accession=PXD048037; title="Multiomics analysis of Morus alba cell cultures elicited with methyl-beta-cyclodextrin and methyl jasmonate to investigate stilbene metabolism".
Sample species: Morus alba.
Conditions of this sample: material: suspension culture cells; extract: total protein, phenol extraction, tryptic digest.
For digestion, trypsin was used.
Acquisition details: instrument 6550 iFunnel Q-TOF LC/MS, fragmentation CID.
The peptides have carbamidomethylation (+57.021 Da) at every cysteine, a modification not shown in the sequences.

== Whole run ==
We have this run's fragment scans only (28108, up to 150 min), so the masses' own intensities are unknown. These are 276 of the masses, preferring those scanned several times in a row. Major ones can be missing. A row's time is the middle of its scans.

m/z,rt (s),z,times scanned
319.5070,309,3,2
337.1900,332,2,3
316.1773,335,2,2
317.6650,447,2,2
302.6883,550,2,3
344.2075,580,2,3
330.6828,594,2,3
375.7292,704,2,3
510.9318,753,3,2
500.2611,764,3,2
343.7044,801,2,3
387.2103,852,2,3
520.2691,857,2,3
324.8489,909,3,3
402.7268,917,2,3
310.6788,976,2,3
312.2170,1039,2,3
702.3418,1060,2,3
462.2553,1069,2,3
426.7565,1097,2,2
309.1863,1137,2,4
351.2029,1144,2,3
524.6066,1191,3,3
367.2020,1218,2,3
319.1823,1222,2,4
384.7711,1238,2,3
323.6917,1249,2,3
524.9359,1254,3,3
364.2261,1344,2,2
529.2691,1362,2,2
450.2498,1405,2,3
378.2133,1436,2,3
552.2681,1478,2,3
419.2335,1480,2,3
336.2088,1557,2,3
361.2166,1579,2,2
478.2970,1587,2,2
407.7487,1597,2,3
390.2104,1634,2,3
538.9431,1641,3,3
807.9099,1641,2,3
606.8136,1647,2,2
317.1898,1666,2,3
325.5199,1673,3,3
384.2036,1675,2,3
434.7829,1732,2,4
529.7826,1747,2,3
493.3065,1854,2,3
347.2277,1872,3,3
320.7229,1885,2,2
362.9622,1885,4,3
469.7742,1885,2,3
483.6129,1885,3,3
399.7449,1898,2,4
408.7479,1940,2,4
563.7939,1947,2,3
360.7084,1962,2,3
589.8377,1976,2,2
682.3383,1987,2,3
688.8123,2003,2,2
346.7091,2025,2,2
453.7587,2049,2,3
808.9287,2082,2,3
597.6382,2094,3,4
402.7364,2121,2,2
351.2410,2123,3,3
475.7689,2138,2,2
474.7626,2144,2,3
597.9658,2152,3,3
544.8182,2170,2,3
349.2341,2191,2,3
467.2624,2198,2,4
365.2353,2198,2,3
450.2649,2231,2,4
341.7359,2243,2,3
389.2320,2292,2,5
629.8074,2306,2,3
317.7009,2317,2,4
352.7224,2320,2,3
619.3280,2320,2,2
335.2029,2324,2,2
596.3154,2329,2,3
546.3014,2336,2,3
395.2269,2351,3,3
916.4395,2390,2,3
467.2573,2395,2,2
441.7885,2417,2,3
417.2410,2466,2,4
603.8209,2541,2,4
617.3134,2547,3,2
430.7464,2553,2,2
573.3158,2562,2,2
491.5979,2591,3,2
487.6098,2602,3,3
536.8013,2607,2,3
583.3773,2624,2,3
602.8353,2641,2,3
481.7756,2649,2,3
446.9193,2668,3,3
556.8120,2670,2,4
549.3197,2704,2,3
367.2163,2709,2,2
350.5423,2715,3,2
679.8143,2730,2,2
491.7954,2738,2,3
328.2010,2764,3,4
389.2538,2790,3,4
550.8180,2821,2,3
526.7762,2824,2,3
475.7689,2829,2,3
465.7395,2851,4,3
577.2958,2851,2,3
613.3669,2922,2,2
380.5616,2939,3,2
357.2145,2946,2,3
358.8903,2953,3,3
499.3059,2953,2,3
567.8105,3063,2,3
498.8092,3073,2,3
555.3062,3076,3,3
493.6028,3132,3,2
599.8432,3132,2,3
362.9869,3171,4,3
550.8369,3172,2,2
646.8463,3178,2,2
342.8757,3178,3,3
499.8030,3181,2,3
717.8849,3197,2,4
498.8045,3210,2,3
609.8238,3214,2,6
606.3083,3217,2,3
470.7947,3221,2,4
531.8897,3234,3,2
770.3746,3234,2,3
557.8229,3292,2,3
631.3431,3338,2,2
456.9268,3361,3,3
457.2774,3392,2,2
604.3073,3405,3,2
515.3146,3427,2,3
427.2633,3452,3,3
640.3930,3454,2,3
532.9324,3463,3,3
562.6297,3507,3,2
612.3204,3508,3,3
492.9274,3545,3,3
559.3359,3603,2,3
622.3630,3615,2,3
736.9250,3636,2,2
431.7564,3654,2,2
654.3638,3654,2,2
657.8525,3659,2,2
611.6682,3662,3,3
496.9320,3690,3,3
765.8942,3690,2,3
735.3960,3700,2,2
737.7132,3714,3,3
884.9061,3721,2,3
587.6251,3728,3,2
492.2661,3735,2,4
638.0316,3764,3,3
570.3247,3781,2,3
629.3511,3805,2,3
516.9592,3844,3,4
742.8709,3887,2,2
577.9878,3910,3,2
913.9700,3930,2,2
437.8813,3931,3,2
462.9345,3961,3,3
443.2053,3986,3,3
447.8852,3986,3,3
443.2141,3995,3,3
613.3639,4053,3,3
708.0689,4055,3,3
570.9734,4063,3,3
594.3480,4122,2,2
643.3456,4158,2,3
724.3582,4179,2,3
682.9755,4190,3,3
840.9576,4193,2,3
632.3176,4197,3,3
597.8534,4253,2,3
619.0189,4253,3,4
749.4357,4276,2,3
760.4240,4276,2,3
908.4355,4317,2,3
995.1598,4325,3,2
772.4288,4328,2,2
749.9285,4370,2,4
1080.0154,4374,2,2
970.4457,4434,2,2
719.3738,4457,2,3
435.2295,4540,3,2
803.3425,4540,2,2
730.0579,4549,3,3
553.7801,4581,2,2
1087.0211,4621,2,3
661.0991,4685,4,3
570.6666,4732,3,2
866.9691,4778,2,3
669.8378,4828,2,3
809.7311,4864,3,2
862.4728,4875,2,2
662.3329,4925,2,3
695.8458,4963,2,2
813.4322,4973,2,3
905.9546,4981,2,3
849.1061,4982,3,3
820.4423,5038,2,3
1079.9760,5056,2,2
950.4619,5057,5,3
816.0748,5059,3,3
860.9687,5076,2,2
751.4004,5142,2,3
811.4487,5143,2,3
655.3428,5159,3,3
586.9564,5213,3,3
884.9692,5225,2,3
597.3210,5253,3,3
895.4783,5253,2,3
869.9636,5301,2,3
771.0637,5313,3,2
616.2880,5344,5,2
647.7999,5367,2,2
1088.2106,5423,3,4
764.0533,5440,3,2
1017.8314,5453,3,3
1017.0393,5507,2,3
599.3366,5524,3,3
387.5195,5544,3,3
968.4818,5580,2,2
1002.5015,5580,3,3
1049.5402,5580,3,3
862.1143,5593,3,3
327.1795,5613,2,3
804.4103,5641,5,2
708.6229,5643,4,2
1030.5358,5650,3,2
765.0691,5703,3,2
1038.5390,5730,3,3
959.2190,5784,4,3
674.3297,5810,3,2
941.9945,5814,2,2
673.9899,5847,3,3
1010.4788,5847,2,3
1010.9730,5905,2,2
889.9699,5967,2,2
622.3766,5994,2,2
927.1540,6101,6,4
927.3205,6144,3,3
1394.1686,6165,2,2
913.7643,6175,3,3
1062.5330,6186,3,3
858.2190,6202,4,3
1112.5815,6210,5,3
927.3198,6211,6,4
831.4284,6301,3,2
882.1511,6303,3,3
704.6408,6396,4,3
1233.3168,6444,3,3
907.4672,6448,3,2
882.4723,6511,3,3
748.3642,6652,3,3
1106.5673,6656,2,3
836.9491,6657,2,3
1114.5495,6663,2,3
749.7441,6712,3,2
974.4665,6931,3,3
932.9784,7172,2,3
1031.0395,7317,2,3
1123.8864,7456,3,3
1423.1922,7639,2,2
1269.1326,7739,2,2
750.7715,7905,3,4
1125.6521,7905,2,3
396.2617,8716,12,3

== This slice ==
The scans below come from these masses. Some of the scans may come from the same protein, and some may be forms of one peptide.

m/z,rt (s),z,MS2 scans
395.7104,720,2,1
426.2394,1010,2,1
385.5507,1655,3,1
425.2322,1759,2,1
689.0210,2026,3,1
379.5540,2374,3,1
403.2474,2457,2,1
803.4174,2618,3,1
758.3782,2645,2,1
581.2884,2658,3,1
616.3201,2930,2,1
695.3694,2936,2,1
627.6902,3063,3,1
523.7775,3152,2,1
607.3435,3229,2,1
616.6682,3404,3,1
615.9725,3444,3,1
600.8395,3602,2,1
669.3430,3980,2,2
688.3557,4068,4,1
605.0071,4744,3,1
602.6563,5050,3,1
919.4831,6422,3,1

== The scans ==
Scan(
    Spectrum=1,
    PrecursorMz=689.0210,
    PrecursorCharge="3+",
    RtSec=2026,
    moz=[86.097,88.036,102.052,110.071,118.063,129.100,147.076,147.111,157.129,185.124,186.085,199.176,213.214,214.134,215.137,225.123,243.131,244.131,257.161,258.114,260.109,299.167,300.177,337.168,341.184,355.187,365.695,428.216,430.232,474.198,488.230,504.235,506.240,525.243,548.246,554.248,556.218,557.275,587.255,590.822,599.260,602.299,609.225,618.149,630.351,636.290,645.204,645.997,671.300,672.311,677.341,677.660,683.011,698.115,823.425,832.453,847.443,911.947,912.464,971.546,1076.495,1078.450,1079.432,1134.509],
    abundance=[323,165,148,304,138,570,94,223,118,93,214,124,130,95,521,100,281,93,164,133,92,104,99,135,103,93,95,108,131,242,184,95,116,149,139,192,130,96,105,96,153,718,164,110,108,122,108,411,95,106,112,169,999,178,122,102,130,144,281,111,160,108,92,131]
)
What each peak is: 147.111: y1 +K | 365.695: y6++ | 911.947: y16++ | 645.997: y17+++ +L | 243.131: b2 +EL | 129.100: y1-H2O | 225.123: b2-H2O | 1076.495: b9-H2O | 102.052: a1 | 215.137: a2 | 683.011: prec-H2O+++ | 86.097: L/I immonium | 110.071: H immonium
Top hit: ELEQQTHEVLAGKPPTCK (fairly confident, 90%)
From: aspartate-semialdehyde dehydrogenase (L484_005522, W9R0S2, Morus notabilis)

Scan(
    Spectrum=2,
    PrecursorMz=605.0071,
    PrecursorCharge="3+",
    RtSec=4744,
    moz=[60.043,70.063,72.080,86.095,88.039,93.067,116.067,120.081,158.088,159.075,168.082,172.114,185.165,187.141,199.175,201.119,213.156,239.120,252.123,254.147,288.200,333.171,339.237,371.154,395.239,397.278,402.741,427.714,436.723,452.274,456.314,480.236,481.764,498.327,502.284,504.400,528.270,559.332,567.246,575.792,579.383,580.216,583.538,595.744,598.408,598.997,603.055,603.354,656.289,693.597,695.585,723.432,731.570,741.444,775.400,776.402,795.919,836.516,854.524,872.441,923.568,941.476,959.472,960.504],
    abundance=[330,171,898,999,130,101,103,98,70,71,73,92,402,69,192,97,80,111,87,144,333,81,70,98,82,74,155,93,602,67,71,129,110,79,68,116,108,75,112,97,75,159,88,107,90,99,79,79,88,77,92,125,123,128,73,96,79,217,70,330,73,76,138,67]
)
What each peak is: 288.200: y2 +IR | 502.284: y4 +VD | 775.400: y7 +DGT | 872.441: y8 +P | 436.723: y8++ | 959.472: y9 +S | 480.236: y9++ | 213.156: b2 +VI | 741.444: b8 | 854.524: b9 +I | 158.088: y1-NH3 | 427.714: y8-H2O++ | 941.476: y9-H2O | 528.270: y10-NH3++ | 579.383: b6-H2O | 723.432: b8-H2O | 836.516: b9-H2O | 185.165: a2 | 598.997: prec-H2O+++ | 159.075: int. GT | 371.154: int. PDGT | 60.043: S immonium | 70.063: P immonium | 72.080: V immonium | 86.095: L/I immonium | 88.039: D immonium
Top hit: VIGTLLGSISPDGTVDIR (fairly confident, 90%)
From: Eukaryotic translation initiation factor 3 subunit F (L484_026379, W9RL72, Morus notabilis)

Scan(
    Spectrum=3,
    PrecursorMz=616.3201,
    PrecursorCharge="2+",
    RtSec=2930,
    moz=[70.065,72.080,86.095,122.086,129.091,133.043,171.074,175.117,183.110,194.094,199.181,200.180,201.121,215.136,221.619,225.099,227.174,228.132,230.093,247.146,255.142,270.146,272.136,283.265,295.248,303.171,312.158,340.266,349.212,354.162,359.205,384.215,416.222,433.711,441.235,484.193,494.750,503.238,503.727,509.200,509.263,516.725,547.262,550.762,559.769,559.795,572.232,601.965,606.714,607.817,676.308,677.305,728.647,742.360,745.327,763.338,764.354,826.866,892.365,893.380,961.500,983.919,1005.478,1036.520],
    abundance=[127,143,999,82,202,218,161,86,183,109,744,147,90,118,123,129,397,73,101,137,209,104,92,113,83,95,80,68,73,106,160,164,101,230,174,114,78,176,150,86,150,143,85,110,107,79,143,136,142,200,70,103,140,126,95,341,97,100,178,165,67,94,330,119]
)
What each peak is: 175.117: y1 +R | 359.205: y3 +SP | 416.222: y4 +G | 547.262: y5 +M | 676.308: y6 +E | 763.338: y7 +S | 1005.478: y9 +LE | 503.238: y9++ | 559.769: y10++ +L | 227.174: b2 +LL | 340.266: b3 +L | 255.142: y2-NH3 | 745.327: y7-H2O | 199.181: a2 | 607.817: prec-NH3++ | 70.065: P immonium | 86.095: L/I immonium
Top hit: LLLESEMGSPR (confident, 99%)
From: Trihelix transcription factor GT-3b (L484_022721, W9SMK5, Morus notabilis)

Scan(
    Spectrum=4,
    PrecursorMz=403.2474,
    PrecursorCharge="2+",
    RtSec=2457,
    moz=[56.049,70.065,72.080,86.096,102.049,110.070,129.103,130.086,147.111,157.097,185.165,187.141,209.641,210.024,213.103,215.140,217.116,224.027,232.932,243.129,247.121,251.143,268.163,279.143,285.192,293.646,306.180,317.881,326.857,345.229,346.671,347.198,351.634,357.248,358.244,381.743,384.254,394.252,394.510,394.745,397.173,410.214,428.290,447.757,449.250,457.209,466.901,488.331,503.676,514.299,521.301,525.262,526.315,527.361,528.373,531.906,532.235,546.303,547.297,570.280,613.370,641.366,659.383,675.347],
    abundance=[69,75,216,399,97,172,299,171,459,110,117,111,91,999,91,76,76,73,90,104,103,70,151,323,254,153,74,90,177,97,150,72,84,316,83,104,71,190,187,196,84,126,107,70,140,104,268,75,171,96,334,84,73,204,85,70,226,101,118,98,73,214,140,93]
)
What each peak is: 147.111: y1 +K | 357.248: y3 +PI | 428.290: y4 +A | 527.361: y5 +V | 279.143: b2 +(fo)-IH | 449.250: b4 +VA | 546.303: b5 +P | 659.383: b6 +I | 129.103: y1-H2O | 130.086: y1-NH3 | 641.366: b6-H2O | 394.252: prec-H2O++ | 394.745: prec-NH3++ | 268.163: int. VAP | 70.065: P immonium | 72.080: V immonium | 86.096: L/I immonium | 110.070: H immonium
Top hit: (fo)-IHVAPIK (fairly confident, 85%)
From: DNA damage-inducible protein 1 (L484_023749, W9RCT4, Morus notabilis)

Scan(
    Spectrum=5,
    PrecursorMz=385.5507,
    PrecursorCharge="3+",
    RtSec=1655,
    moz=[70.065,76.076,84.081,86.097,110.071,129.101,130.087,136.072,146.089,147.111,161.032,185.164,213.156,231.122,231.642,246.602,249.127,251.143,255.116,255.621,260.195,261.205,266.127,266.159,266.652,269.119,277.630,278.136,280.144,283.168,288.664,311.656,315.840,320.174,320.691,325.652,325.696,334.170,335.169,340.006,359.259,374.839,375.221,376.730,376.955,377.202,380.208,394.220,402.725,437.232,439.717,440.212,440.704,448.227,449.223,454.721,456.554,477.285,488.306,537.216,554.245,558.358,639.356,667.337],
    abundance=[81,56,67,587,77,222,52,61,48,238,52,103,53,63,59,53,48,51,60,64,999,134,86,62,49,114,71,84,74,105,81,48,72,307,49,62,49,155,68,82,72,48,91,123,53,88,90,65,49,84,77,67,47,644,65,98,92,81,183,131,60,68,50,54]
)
What each peak is: 147.111: y1 +K | 260.195: y2 +L | 375.221: y3 +D | 488.306: y4 +I | 266.159: b2 +KH | 394.220: b3 +Q | 554.245: b4 +C | 277.630: b4++ | 667.337: b5 +I | 334.170: b5++ | 448.227: b7++ +ID | 129.101: y1-H2O | 130.087: y1-NH3 | 537.216: b4-NH3 | 269.119: b4-NH3++ | 325.652: b5-NH3++ | 439.717: b7-NH3++ | 84.081: K-NH3 immonium | 86.097: L/I immonium | 110.071: H immonium
Top hit: KHQCIIDLK (confident, 99%)
From: DNA damage-inducible protein 1 (L484_023749, W9RCT4, Morus notabilis)

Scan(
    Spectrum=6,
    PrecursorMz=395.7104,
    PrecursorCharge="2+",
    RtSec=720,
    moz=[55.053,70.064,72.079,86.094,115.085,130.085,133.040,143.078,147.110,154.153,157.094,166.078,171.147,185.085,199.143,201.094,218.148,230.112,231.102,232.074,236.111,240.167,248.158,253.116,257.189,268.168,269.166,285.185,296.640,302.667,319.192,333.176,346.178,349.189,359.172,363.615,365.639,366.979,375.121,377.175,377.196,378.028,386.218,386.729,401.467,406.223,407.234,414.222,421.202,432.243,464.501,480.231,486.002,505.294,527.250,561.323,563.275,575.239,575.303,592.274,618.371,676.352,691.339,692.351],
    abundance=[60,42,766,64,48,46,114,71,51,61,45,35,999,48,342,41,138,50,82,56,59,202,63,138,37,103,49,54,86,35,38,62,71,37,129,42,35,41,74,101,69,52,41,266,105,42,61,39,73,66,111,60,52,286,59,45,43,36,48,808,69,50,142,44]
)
What each peak is: 147.110: y1 +K | 218.148: y2 +A | 333.176: y3 +D | 432.243: y4 +V | 592.274: y5 +C | 296.640: y5++ | 691.339: y6 +V | 346.178: y6++ | 199.143: b2 +VV | 359.172: b3 +C | 130.085: y1-NH3 | 575.239: y5-NH3 | 171.147: a2 | 72.079: V immonium
Top hit: VVCVDAK (confident, 99%)
From: Sialate O-acetylesterase domain-containing protein (L484_027473, W9S657, Morus notabilis)

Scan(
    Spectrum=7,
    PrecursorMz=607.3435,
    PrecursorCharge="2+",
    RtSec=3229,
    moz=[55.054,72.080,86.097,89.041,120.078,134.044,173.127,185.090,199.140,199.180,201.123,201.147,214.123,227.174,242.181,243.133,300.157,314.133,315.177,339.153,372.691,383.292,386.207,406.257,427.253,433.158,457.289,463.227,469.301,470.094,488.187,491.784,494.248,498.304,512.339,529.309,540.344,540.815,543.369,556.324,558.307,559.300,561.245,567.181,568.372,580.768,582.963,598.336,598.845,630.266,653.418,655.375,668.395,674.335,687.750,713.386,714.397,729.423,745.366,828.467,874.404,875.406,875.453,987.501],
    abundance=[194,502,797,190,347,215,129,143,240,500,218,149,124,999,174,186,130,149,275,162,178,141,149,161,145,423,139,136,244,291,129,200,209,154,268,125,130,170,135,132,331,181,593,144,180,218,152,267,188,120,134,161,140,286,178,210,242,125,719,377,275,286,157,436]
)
What each peak is: 134.044: y1 +D | 433.158: y4 +PSD | 561.245: y5 +K | 674.335: y6 +I | 745.366: y7 +A | 874.404: y8 +E | 987.501: y9 +L | 494.248: y9++ | 227.174: b2 +LI | 469.301: b4 +LE | 540.344: b5 +A | 653.418: b6 +I | 540.815: b10++ | 199.180: a2 | 512.339: a5 | 598.336: prec-H2O++ | 185.090: int. PS | 243.133: int. LE | 427.253: int. ILEA | 86.097: L/I immonium | 875.406: y8 isotope
Top hit: LILEAIKPSDD (fairly confident, 90%)
From: Mediator-associated protein 1 (L484_014842, W9QER5, Morus notabilis)

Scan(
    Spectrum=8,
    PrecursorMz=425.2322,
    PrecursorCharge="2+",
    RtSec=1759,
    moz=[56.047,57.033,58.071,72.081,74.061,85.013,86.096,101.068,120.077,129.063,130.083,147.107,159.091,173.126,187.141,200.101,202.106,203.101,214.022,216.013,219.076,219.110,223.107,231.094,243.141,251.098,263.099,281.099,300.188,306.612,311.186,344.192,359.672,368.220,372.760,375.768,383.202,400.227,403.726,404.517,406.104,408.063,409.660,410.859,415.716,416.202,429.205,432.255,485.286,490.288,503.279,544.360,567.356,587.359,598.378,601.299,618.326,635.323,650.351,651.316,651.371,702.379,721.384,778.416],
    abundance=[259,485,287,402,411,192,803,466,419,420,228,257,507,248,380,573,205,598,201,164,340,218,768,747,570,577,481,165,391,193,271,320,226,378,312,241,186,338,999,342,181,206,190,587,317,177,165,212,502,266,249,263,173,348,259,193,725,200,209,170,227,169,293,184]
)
What each peak is: no ion series assigned
Top hit: unknown

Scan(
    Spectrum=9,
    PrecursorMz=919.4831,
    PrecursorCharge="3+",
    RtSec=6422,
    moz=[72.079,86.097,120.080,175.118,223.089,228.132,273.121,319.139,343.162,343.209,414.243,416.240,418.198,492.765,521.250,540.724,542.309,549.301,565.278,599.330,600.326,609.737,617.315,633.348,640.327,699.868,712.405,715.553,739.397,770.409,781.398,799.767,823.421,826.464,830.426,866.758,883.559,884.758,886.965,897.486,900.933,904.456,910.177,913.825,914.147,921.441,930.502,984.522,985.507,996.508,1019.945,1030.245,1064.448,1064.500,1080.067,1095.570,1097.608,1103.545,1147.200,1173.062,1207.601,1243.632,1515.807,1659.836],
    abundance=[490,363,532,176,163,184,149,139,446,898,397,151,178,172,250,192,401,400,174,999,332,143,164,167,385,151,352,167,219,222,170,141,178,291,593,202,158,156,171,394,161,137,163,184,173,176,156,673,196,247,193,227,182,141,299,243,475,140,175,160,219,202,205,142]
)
What each peak is: 175.118: y1 +R | 343.209: y3 +PA | 414.243: y4 +A | 542.309: y5 +Q | 599.330: y6 +G | 712.405: y7 +L | 826.464: y8 +N | 897.486: y9 +A | 984.522: y10 +S | 492.765: y10++ | 1097.608: y11 +L | 549.301: y11++ | 228.132: b3 +AGV | 343.162: b4 +D | 640.327: b7 +PSL | 739.397: b8 +V | 996.508: b10 +QE | 1095.570: b11 +V | 1659.836: b16 | 913.825: prec-NH3+++ | 273.121: int. SAN | 319.139: int. FGN | 72.079: V immonium | 86.097: L/I immonium | 120.080: F immonium
Top hit: AGVDPSLVQEVFFGNVLSANLGQAPAR (confident, 99%)
From: Acetyl-CoA acetyltransferase 1 (AACT1, A0A1D8KVU8, Morus alba)

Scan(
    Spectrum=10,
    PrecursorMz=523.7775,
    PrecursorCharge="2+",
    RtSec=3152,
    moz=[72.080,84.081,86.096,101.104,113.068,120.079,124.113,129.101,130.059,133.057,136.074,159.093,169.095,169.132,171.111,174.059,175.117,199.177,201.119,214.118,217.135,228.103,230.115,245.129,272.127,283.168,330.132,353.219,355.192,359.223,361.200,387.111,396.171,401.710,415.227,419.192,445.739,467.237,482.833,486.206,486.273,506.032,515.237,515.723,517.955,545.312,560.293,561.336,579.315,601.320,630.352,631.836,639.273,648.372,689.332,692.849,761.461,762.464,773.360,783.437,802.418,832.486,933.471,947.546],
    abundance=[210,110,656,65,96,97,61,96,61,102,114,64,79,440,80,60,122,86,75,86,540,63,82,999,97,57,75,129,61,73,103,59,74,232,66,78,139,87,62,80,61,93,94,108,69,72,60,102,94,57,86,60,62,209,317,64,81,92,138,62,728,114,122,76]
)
What each peak is: 175.117: y1 +R | 361.200: y2 +W | 560.293: y4 +QA | 689.332: y5 +E | 802.418: y6 +I | 401.710: y6++ | 933.471: y7 +M | 467.237: y7++ | 245.129: b2 +LM | 217.135: a2 | 86.096: L/I immonium | 159.093: W immonium
Top hit: LMIEQAWR (confident, 99%)
From: Trihelix transcription factor GT-3b (L484_022721, W9SMK5, Morus notabilis)

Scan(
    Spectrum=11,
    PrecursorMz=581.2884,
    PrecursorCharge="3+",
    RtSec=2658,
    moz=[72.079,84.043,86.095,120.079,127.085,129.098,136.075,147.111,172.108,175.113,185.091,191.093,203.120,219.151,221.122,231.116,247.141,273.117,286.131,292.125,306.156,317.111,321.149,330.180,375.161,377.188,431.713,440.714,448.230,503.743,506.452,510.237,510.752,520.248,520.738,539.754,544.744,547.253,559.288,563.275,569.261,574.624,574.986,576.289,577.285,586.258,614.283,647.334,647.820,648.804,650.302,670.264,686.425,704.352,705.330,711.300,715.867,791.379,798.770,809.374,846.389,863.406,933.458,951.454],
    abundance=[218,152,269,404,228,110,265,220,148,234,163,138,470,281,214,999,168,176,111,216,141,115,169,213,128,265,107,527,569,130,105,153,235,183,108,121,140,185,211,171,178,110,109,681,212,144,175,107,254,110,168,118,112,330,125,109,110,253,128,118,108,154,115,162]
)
What each peak is: 306.156: y2 +MR | 448.230: y4 +AA | 576.289: y6 +GA | 647.334: y7 +A | 704.352: y8 +G | 791.379: y9 +S | 431.713: y10++ +A | 933.458: y11 +A | 231.116: b2 +MV | 330.180: b3 +V | 809.374: b7 | 951.454: b9 +AA | 863.406: b8-NH3 | 203.120: a2 | 273.117: int. SGAG | 72.079: V immonium | 84.043: Q-NH3 immonium | 136.075: Y immonium
Top hit: MVVSTYQAASGAGAAAMR (fairly confident, 90%)
From: aspartate-semialdehyde dehydrogenase (L484_005522, W9R0S2, Morus notabilis)

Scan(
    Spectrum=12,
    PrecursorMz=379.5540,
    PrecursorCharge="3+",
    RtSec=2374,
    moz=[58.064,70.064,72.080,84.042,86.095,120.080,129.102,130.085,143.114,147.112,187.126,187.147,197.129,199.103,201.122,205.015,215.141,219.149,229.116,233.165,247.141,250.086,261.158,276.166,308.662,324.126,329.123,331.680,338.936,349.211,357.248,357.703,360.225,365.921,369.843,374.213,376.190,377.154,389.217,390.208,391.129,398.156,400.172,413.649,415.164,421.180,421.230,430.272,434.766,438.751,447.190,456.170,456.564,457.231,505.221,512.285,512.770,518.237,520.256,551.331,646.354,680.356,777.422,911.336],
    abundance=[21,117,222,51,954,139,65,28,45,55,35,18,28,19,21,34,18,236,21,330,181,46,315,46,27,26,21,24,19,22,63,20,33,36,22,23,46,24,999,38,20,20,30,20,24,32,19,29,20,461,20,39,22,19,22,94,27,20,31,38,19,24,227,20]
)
What each peak is: 147.112: y1 +K | 357.248: y3 +PL | 551.331: y5 +GH | 276.166: y5++ | 777.422: y7 +PE | 389.217: y7++ | 438.751: y8++ +V | 512.285: y9++ +F | 261.158: b2 +IF | 360.225: b3 +V | 129.102: y1-H2O | 130.085: y1-NH3 | 331.680: y6-H2O++ | 233.165: a2 | 197.129: int. VP | 219.149: int. FV-CO | 247.141: int. FV | 421.180: int. PEGH | 518.237: int. PEGHP | 70.064: P immonium | 72.080: V immonium | 86.095: L/I immonium | 120.080: F immonium
Top hit: IFVPEGHPLK (confident, 99%)
From: pyruvate decarboxylase (L484_012030, W9QRW2, Morus notabilis)

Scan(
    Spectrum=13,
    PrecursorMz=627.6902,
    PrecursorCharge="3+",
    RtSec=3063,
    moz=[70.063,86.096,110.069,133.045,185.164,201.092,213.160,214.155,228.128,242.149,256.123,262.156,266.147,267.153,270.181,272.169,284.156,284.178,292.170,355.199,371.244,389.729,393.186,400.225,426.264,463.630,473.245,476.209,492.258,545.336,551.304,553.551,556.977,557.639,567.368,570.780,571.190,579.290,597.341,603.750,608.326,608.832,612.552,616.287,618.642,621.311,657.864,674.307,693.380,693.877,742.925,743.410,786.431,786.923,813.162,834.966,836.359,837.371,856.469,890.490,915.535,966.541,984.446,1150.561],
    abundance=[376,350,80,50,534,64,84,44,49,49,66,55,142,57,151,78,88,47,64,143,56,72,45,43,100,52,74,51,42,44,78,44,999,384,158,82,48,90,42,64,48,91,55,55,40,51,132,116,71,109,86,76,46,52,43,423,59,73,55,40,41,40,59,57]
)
What each peak is: 272.169: y2 +PR | 371.244: y3 +V | 567.368: y5 +PV | 389.729: y7++ +PN | 608.326: y11++ | 693.380: y13++ +AV | 742.925: y14++ +V | 786.431: y15++ +S | 834.966: y16++ +P | 556.977: y16+++ | 213.160: b2 +LV | 657.864: b13++ | 185.164: a2 | 270.181: int. VAV | 355.199: int. PSVA | 70.063: P immonium | 86.096: L/I immonium | 110.069: H immonium | 693.877: y13++ isotope
Top hit: LVPSVAVQTAHPNPVVPR (fairly confident, 90%)
From: AT hook motif-containing protein (L484_017834, W9QQE9, Morus notabilis)

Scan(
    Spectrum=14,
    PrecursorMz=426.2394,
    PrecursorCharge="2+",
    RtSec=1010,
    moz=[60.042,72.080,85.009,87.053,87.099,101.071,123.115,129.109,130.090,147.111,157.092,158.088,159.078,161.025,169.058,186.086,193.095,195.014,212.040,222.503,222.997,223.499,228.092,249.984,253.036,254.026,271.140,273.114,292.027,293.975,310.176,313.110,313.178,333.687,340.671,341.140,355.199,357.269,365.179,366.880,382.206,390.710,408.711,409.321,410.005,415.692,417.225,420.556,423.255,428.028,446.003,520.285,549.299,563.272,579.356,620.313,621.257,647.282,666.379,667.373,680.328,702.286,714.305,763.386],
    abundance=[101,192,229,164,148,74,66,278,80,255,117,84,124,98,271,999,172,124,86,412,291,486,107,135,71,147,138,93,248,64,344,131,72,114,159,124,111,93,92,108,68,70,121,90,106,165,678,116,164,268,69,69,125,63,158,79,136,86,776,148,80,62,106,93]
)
What each peak is: 147.111: y1 +K | 310.176: y2 +Y | 423.255: y3 +L | 579.356: y5 +GV | 666.379: y6 +S | 333.687: y6++ | 390.710: y7++ +N | 186.086: b2 +AN | 273.114: b3 +S | 763.386: y7-NH3 | 382.206: y7-NH3++ | 169.058: b2-NH3 | 313.110: b4-NH3 | 417.225: prec-H2O++ | 72.080: V immonium | 87.053: N immonium
Top hit: ANSGVLYK (fairly confident, 90%)
From: dihydroxy-acid dehydratase (L484_017928, W9R9B5, Morus notabilis)

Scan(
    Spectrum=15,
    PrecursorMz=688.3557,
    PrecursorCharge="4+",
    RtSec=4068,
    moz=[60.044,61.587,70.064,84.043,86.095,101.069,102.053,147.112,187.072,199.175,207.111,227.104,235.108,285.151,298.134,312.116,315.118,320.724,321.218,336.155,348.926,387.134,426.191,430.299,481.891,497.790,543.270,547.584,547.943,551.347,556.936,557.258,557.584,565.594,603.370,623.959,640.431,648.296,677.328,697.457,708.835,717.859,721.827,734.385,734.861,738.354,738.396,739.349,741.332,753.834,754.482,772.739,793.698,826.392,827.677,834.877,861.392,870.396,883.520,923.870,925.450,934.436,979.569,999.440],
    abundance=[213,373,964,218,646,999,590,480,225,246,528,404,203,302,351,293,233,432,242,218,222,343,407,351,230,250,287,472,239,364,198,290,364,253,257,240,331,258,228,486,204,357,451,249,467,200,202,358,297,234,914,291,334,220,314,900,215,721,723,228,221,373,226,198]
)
What each peak is: 147.112: y1 +K | 430.299: y4 +GLI | 640.431: y6 +PI | 320.724: y6++ | 697.457: y7 +G | 754.482: y8 +G | 883.520: y9 +E | 235.108: b2 +FS | 721.827: b14++ | 834.877: b16++ +PE | 870.396: b17++ +A | 934.436: b18++ +Q | 497.790: y10-NH3++ | 861.392: b17-H2O++ | 207.111: a2 | 387.134: int. CPE | 60.044: S immonium | 70.064: P immonium | 84.043: E-H2O immonium | 86.095: L/I immonium | 101.069: Q immonium | 102.053: E immonium
Top hit: FSGGSHGFVVGHICPEAQEGGPIGLIK (fairly confident, 90%)
From: dihydroxy-acid dehydratase (L484_017928, W9R9B5, Morus notabilis)

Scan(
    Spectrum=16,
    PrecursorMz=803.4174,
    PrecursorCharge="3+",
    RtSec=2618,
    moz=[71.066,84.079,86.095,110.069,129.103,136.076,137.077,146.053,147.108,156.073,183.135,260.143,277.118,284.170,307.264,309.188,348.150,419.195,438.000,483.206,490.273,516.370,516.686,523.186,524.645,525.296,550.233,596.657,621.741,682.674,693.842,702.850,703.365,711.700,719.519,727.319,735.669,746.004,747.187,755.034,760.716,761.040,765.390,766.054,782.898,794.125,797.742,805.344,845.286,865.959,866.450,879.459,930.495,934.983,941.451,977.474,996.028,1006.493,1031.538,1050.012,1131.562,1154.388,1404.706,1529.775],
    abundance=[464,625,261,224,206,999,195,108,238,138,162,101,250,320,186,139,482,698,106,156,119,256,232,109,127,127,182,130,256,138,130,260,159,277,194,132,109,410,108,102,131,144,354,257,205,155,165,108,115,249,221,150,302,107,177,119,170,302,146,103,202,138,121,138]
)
What each peak is: 284.170: y2 +HK | 879.459: y7 | 1404.706: y12 | 702.850: y12++ | 865.959: y15++ +PTK | 277.118: b2 +(ac)-AY | 348.150: b3 +A | 419.195: b4 +A | 550.233: b5 +M | 1529.775: b14 | 765.390: b14++ | 1006.493: b18++ | 1131.562: b20++ +IH | 129.103: y1-H2O | 693.842: y12-H2O++ | 797.742: prec-NH3+++ | 84.079: K-NH3 immonium | 86.095: L/I immonium | 110.069: H immonium | 136.076: Y immonium
Top hit: (ac)-AYAAMKPTKPGLEEPQEQIHK (confident, 99%)
From: 40S ribosomal protein S20-2 (L484_014113, W9RZK8, Morus notabilis)

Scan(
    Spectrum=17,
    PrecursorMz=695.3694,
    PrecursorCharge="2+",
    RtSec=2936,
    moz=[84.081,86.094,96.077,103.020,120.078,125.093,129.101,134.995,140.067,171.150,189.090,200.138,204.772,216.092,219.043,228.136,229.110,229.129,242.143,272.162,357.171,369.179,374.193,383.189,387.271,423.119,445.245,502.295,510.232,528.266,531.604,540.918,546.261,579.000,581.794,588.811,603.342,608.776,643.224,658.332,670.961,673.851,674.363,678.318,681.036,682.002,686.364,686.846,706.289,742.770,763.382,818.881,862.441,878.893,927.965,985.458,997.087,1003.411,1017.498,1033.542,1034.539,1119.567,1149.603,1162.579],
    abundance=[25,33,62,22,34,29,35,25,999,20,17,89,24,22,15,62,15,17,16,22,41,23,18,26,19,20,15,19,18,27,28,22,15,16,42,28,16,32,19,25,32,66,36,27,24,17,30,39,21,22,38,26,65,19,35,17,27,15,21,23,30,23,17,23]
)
What each peak is: 387.271: y3 +LVR | 502.295: y4 +D | 603.342: y5 +T | 763.382: y6 +C | 862.441: y7 +V | 1033.542: y8 +K(carb) | 1162.579: y9 +E | 581.794: y9++ | 228.136: b2 +NL | 357.171: b3 +E | 200.138: a2 | 686.846: prec-NH3++ | 86.094: L/I immonium | 1034.539: y8 isotope
Top hit: NLEK(carb)VCTDLVR (fairly confident, 90%)
From: 40S ribosomal protein S20-2 (L484_014113, W9RZK8, Morus notabilis)

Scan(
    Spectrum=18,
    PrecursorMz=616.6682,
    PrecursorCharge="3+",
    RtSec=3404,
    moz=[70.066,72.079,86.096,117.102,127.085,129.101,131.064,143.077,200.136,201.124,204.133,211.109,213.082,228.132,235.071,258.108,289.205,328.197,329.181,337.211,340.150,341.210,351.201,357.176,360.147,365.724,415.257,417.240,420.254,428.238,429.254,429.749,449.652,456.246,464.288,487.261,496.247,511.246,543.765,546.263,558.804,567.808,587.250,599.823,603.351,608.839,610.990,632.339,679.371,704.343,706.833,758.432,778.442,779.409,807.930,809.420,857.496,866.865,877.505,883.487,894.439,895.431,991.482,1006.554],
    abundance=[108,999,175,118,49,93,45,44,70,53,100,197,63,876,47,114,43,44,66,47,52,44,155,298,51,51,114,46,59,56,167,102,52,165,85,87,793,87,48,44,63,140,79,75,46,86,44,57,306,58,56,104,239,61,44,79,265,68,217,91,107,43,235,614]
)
What each peak is: 417.240: y3 +ELR | 632.339: y5 +SQ | 779.409: y6 +F | 894.439: y7 +D | 991.482: y8 +P | 496.247: y8++ | 758.432: b7 | 857.496: b8 +V | 429.254: b8++ | 608.839: b11++ +PDF | 809.420: y14-H2O++ | 420.254: b8-H2O++ | 599.823: b11-H2O++ | 610.990: prec-NH3+++ | 70.066: P immonium | 72.079: V immonium | 86.096: L/I immonium
Top hit: VLHHTIGVPDFSQELR (fairly confident, 90%)
From: pyruvate decarboxylase (L484_012030, W9QRW2, Morus notabilis)
Further peaks fit a co-eluting peptide: VQEVVSQIFGK (2+, m/z 617.35): 204.133: y2 | 351.201: y3 | 357.176: b3 | 456.246: b4 | 464.288: y4 | 778.442: y7 | 883.487: b8 | 1006.554: y9

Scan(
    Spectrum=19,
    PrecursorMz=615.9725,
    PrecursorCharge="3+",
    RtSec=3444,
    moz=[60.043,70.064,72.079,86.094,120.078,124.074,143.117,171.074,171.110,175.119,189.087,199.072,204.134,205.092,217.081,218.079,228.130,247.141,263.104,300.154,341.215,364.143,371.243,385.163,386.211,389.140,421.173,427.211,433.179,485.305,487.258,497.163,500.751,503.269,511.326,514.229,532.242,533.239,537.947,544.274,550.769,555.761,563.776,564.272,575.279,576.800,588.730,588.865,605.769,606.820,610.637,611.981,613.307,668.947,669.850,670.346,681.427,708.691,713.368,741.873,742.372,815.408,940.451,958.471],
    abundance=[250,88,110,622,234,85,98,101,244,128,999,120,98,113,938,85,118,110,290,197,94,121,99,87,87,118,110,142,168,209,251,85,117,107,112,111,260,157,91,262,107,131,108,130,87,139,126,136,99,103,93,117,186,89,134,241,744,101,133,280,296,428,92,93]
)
What each peak is: 175.119: y1 +R | 427.211: y7++ | 940.451: y8 +S | 563.776: y9++ +W | 613.307: y10++ +V | 669.850: y11++ +I | 713.368: y12++ +S | 741.873: y13++ +G | 815.408: y14++ +F | 217.081: b2 +SE | 421.173: b4 +FG | 199.072: b2-H2O | 60.043: a1 | 189.087: a2 | 72.079: V immonium | 86.094: L/I immonium | 120.078: F immonium | 742.372: y13++ isotope
Top hit: SEFGSIVWSNAEHQVR (fairly confident, 90%)
From: Subtilisin-like protease (L484_027403, W9R6D5, Morus notabilis)

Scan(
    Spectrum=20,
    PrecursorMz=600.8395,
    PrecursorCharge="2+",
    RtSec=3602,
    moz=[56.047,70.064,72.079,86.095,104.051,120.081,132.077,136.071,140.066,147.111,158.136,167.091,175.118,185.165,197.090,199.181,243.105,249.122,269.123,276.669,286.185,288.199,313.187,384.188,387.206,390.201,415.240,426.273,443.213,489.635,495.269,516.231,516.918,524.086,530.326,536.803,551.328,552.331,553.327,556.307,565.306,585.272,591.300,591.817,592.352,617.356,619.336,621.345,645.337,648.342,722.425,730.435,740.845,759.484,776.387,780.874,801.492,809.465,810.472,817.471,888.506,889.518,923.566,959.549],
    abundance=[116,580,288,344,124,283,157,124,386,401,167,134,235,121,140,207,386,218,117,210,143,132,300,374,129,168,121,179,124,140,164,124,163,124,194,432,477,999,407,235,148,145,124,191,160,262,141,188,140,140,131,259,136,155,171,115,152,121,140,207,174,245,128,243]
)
What each peak is: 175.118: y1 +R | 288.199: y2 +I | 530.326: y4 +EL | 617.356: y5 +S | 730.435: y6 +L | 817.471: y7 +S | 888.506: y8 +A | 536.803: y10++ +PS | 565.306: y11++ +G | 384.188: b5 | 556.307: y11-H2O++ | 591.817: prec-H2O++ | 70.064: P immonium | 86.095: L/I immonium
Top hit: AGPSASLSELIR (fairly confident, 90%)
From: Mediator-associated protein 1 (L484_014842, W9QER5, Morus notabilis)

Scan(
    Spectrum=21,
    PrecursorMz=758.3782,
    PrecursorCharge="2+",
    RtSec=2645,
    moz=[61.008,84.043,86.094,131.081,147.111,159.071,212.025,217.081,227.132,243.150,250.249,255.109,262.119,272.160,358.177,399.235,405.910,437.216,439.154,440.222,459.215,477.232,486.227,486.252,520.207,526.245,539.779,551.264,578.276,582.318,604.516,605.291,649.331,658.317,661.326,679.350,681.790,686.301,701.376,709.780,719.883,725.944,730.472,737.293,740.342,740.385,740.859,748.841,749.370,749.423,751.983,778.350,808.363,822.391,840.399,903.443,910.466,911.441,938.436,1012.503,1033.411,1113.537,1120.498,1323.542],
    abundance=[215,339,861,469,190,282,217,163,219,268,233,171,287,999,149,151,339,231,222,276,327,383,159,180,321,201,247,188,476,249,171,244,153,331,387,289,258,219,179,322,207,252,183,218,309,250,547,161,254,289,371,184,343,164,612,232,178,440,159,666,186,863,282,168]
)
What each peak is: 147.111: y1 +K | 477.232: y4 +DNT | 578.276: y5 +T | 840.399: y7 +YV | 911.441: y8 +A | 1012.503: y9 +T | 1113.537: y10 +T | 679.350: y12++ +LM | 272.160: b3 +SAL | 605.291: b6 +MTT | 459.215: y4-H2O | 822.391: y7-H2O | 658.317: b7-H2O | 131.081: a2 | 749.370: prec-H2O++ | 86.094: L/I immonium
Top hit: SALMTTAYVTDNTK (fairly confident, 90%)
From: Subtilisin-like protease (L484_027403, W9R6D5, Morus notabilis)

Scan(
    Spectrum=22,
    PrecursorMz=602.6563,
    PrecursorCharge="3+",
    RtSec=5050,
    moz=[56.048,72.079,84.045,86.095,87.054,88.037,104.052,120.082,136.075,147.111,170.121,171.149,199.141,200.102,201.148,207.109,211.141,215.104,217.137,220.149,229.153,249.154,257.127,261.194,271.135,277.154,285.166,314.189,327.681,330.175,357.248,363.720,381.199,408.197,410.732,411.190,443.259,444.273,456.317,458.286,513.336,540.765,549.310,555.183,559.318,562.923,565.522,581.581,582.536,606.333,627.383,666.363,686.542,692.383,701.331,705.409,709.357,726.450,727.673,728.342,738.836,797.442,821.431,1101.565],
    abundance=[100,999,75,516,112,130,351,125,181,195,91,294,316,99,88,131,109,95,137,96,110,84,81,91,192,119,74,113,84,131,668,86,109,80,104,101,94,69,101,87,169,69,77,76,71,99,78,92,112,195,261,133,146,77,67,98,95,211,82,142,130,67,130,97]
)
What each peak is: 147.111: y1 +K | 357.248: y3 +PL | 456.317: y4 +V | 513.336: y5 +G | 627.383: y6 +N | 314.189: y6++ | 726.450: y7 +V | 1101.565: y10 +DME | 199.141: b2 +VV | 606.333: b5 +MLY | 705.409: b6 +V | 220.149: y4-NH3++ | 171.149: a2 | 211.141: int. PL | 215.104: int. VD | 277.154: int. LY | 408.197: int. MLY | 72.079: V immonium | 84.045: E-H2O immonium | 86.095: L/I immonium | 87.054: N immonium | 104.052: M immonium | 136.075: Y immonium
Top hit: VVMLYVDMEVNGVPLK (confident, 99%)
From: DNA damage-inducible protein 1 (L484_023749, W9RCT4, Morus notabilis)

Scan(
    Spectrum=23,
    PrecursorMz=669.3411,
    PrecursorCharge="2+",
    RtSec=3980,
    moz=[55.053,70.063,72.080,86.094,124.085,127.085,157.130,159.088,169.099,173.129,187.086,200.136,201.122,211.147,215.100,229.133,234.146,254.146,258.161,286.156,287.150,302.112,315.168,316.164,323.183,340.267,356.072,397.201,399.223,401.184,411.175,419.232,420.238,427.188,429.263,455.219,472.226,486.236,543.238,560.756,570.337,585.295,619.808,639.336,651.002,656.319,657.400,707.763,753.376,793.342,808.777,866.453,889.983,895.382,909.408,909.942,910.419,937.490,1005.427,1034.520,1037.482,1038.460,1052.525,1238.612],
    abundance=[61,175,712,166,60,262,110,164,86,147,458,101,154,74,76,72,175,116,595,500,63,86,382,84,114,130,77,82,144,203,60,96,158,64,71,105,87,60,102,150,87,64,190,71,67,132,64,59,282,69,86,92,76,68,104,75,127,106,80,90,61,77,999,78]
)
What each peak is: 234.146: y2 +SK | 397.201: y3 +Y | 639.336: y5 +EL | 753.376: y6 +N | 866.453: y7 +L | 937.490: y8 +A | 1052.525: y9 +D | 1238.612: y10 +W | 619.808: y10++ | 286.156: b2 +VW | 401.184: b3 +D | 472.226: b4 +A | 585.295: b5 +L | 1034.520: y9-H2O | 258.161: a2 | 302.112: int. WD | 486.236: int. WDAL | 72.080: V immonium | 86.094: L/I immonium
Top hit: VWDALNELYSK (confident, 99%)
From: ATP-dependent Clp protease proteolytic subunit (L484_018097, W9QVJ2, Morus notabilis)

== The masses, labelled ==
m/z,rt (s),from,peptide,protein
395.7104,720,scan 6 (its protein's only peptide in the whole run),VVCVDAK,Sialate O-acetylesterase domain-containing protein (W9S657) (rests on one peptide)
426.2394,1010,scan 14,ANSGVLYK,dihydroxy-acid dehydratase (W9R9B5)
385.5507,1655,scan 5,KHQCIIDLK,DNA damage-inducible protein 1 (W9RCT4)
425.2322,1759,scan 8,no label,-
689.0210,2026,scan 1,ELEQQTHEVLAGKPPTCK,aspartate-semialdehyde dehydrogenase (W9R0S2)
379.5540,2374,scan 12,IFVPEGHPLK,pyruvate decarboxylase (W9QRW2)
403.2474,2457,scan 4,(fo)-IHVAPIK,DNA damage-inducible protein 1 (W9RCT4)
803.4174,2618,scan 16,(ac)-AYAAMKPTKPGLEEPQEQIHK,40S ribosomal protein S20-2 (W9RZK8)
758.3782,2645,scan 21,SALMTTAYVTDNTK,Subtilisin-like protease (W9R6D5)
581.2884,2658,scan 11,MVVSTYQAASGAGAAAMR,aspartate-semialdehyde dehydrogenase (W9R0S2)
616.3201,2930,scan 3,LLLESEMGSPR,Trihelix transcription factor GT-3b (W9SMK5)
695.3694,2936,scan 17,NLEK(carb)VCTDLVR,40S ribosomal protein S20-2 (W9RZK8)
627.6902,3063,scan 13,LVPSVAVQTAHPNPVVPR,AT hook motif-containing protein (W9QQE9)
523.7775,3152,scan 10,LMIEQAWR,Trihelix transcription factor GT-3b (W9SMK5)
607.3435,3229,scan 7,LILEAIKPSDD,Mediator-associated protein 1 (W9QER5)
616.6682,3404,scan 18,VLHHTIGVPDFSQELR,pyruvate decarboxylase (W9QRW2)
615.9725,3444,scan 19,SEFGSIVWSNAEHQVR,Subtilisin-like protease (W9R6D5)
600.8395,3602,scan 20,AGPSASLSELIR,Mediator-associated protein 1 (W9QER5)
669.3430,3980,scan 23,VWDALNELYSK,ATP-dependent Clp protease proteolytic subunit (W9QVJ2)
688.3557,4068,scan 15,FSGGSHGFVVGHICPEAQEGGPIGLIK,dihydroxy-acid dehydratase (W9R9B5)
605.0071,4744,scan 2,VIGTLLGSISPDGTVDIR,Eukaryotic translation initiation factor 3 subunit F (W9RL72)
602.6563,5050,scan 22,VVMLYVDMEVNGVPLK,DNA damage-inducible protein 1 (W9RCT4)
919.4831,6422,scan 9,AGVDPSLVQEVFFGNVLSANLGQAPAR,AACT1

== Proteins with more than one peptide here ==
- Scans 1 and 11: 2 peptides of aspartate-semialdehyde dehydrogenase (L484_005522, W9R0S2, Morus notabilis). These scans cover residues 192-227 of its 376 residues.
- Scans 3 and 10: 2 peptides of Trihelix transcription factor GT-3b (L484_022721, W9SMK5, Morus notabilis). These scans cover residues 132-142 and 255-262 of its 294 residues.
- Scans 4, 5 and 22: 3 peptides of DNA damage-inducible protein 1 (L484_023749, W9RCT4, Morus notabilis). These scans cover residues 194-209, 320-326 and 355-363 of its 475 residues.
- Scans 7 and 20: 2 peptides of Mediator-associated protein 1 (L484_014842, W9QER5, Morus notabilis). These scans cover residues 233-244 and 297-307 of its 307 residues.
- Scans 12 and 18: 2 peptides of pyruvate decarboxylase (L484_012030, W9QRW2, Morus notabilis). These scans cover residues 152-167 and 392-401 of its 606 residues.
- Scans 14 and 15: 2 peptides of dihydroxy-acid dehydratase (L484_017928, W9R9B5, Morus notabilis). These scans cover residues 520-546 and 583-590 of its 606 residues.
- Scans 16 and 17: 2 peptides of 40S ribosomal protein S20-2 (L484_014113, W9RZK8, Morus notabilis). These scans cover residues 2-22 and 34-44 of its 122 residues.
- Scans 19 and 21: 2 peptides of Subtilisin-like protease (L484_027403, W9R6D5, Morus notabilis). These scans cover residues 570-583 and 736-751 of its 761 residues.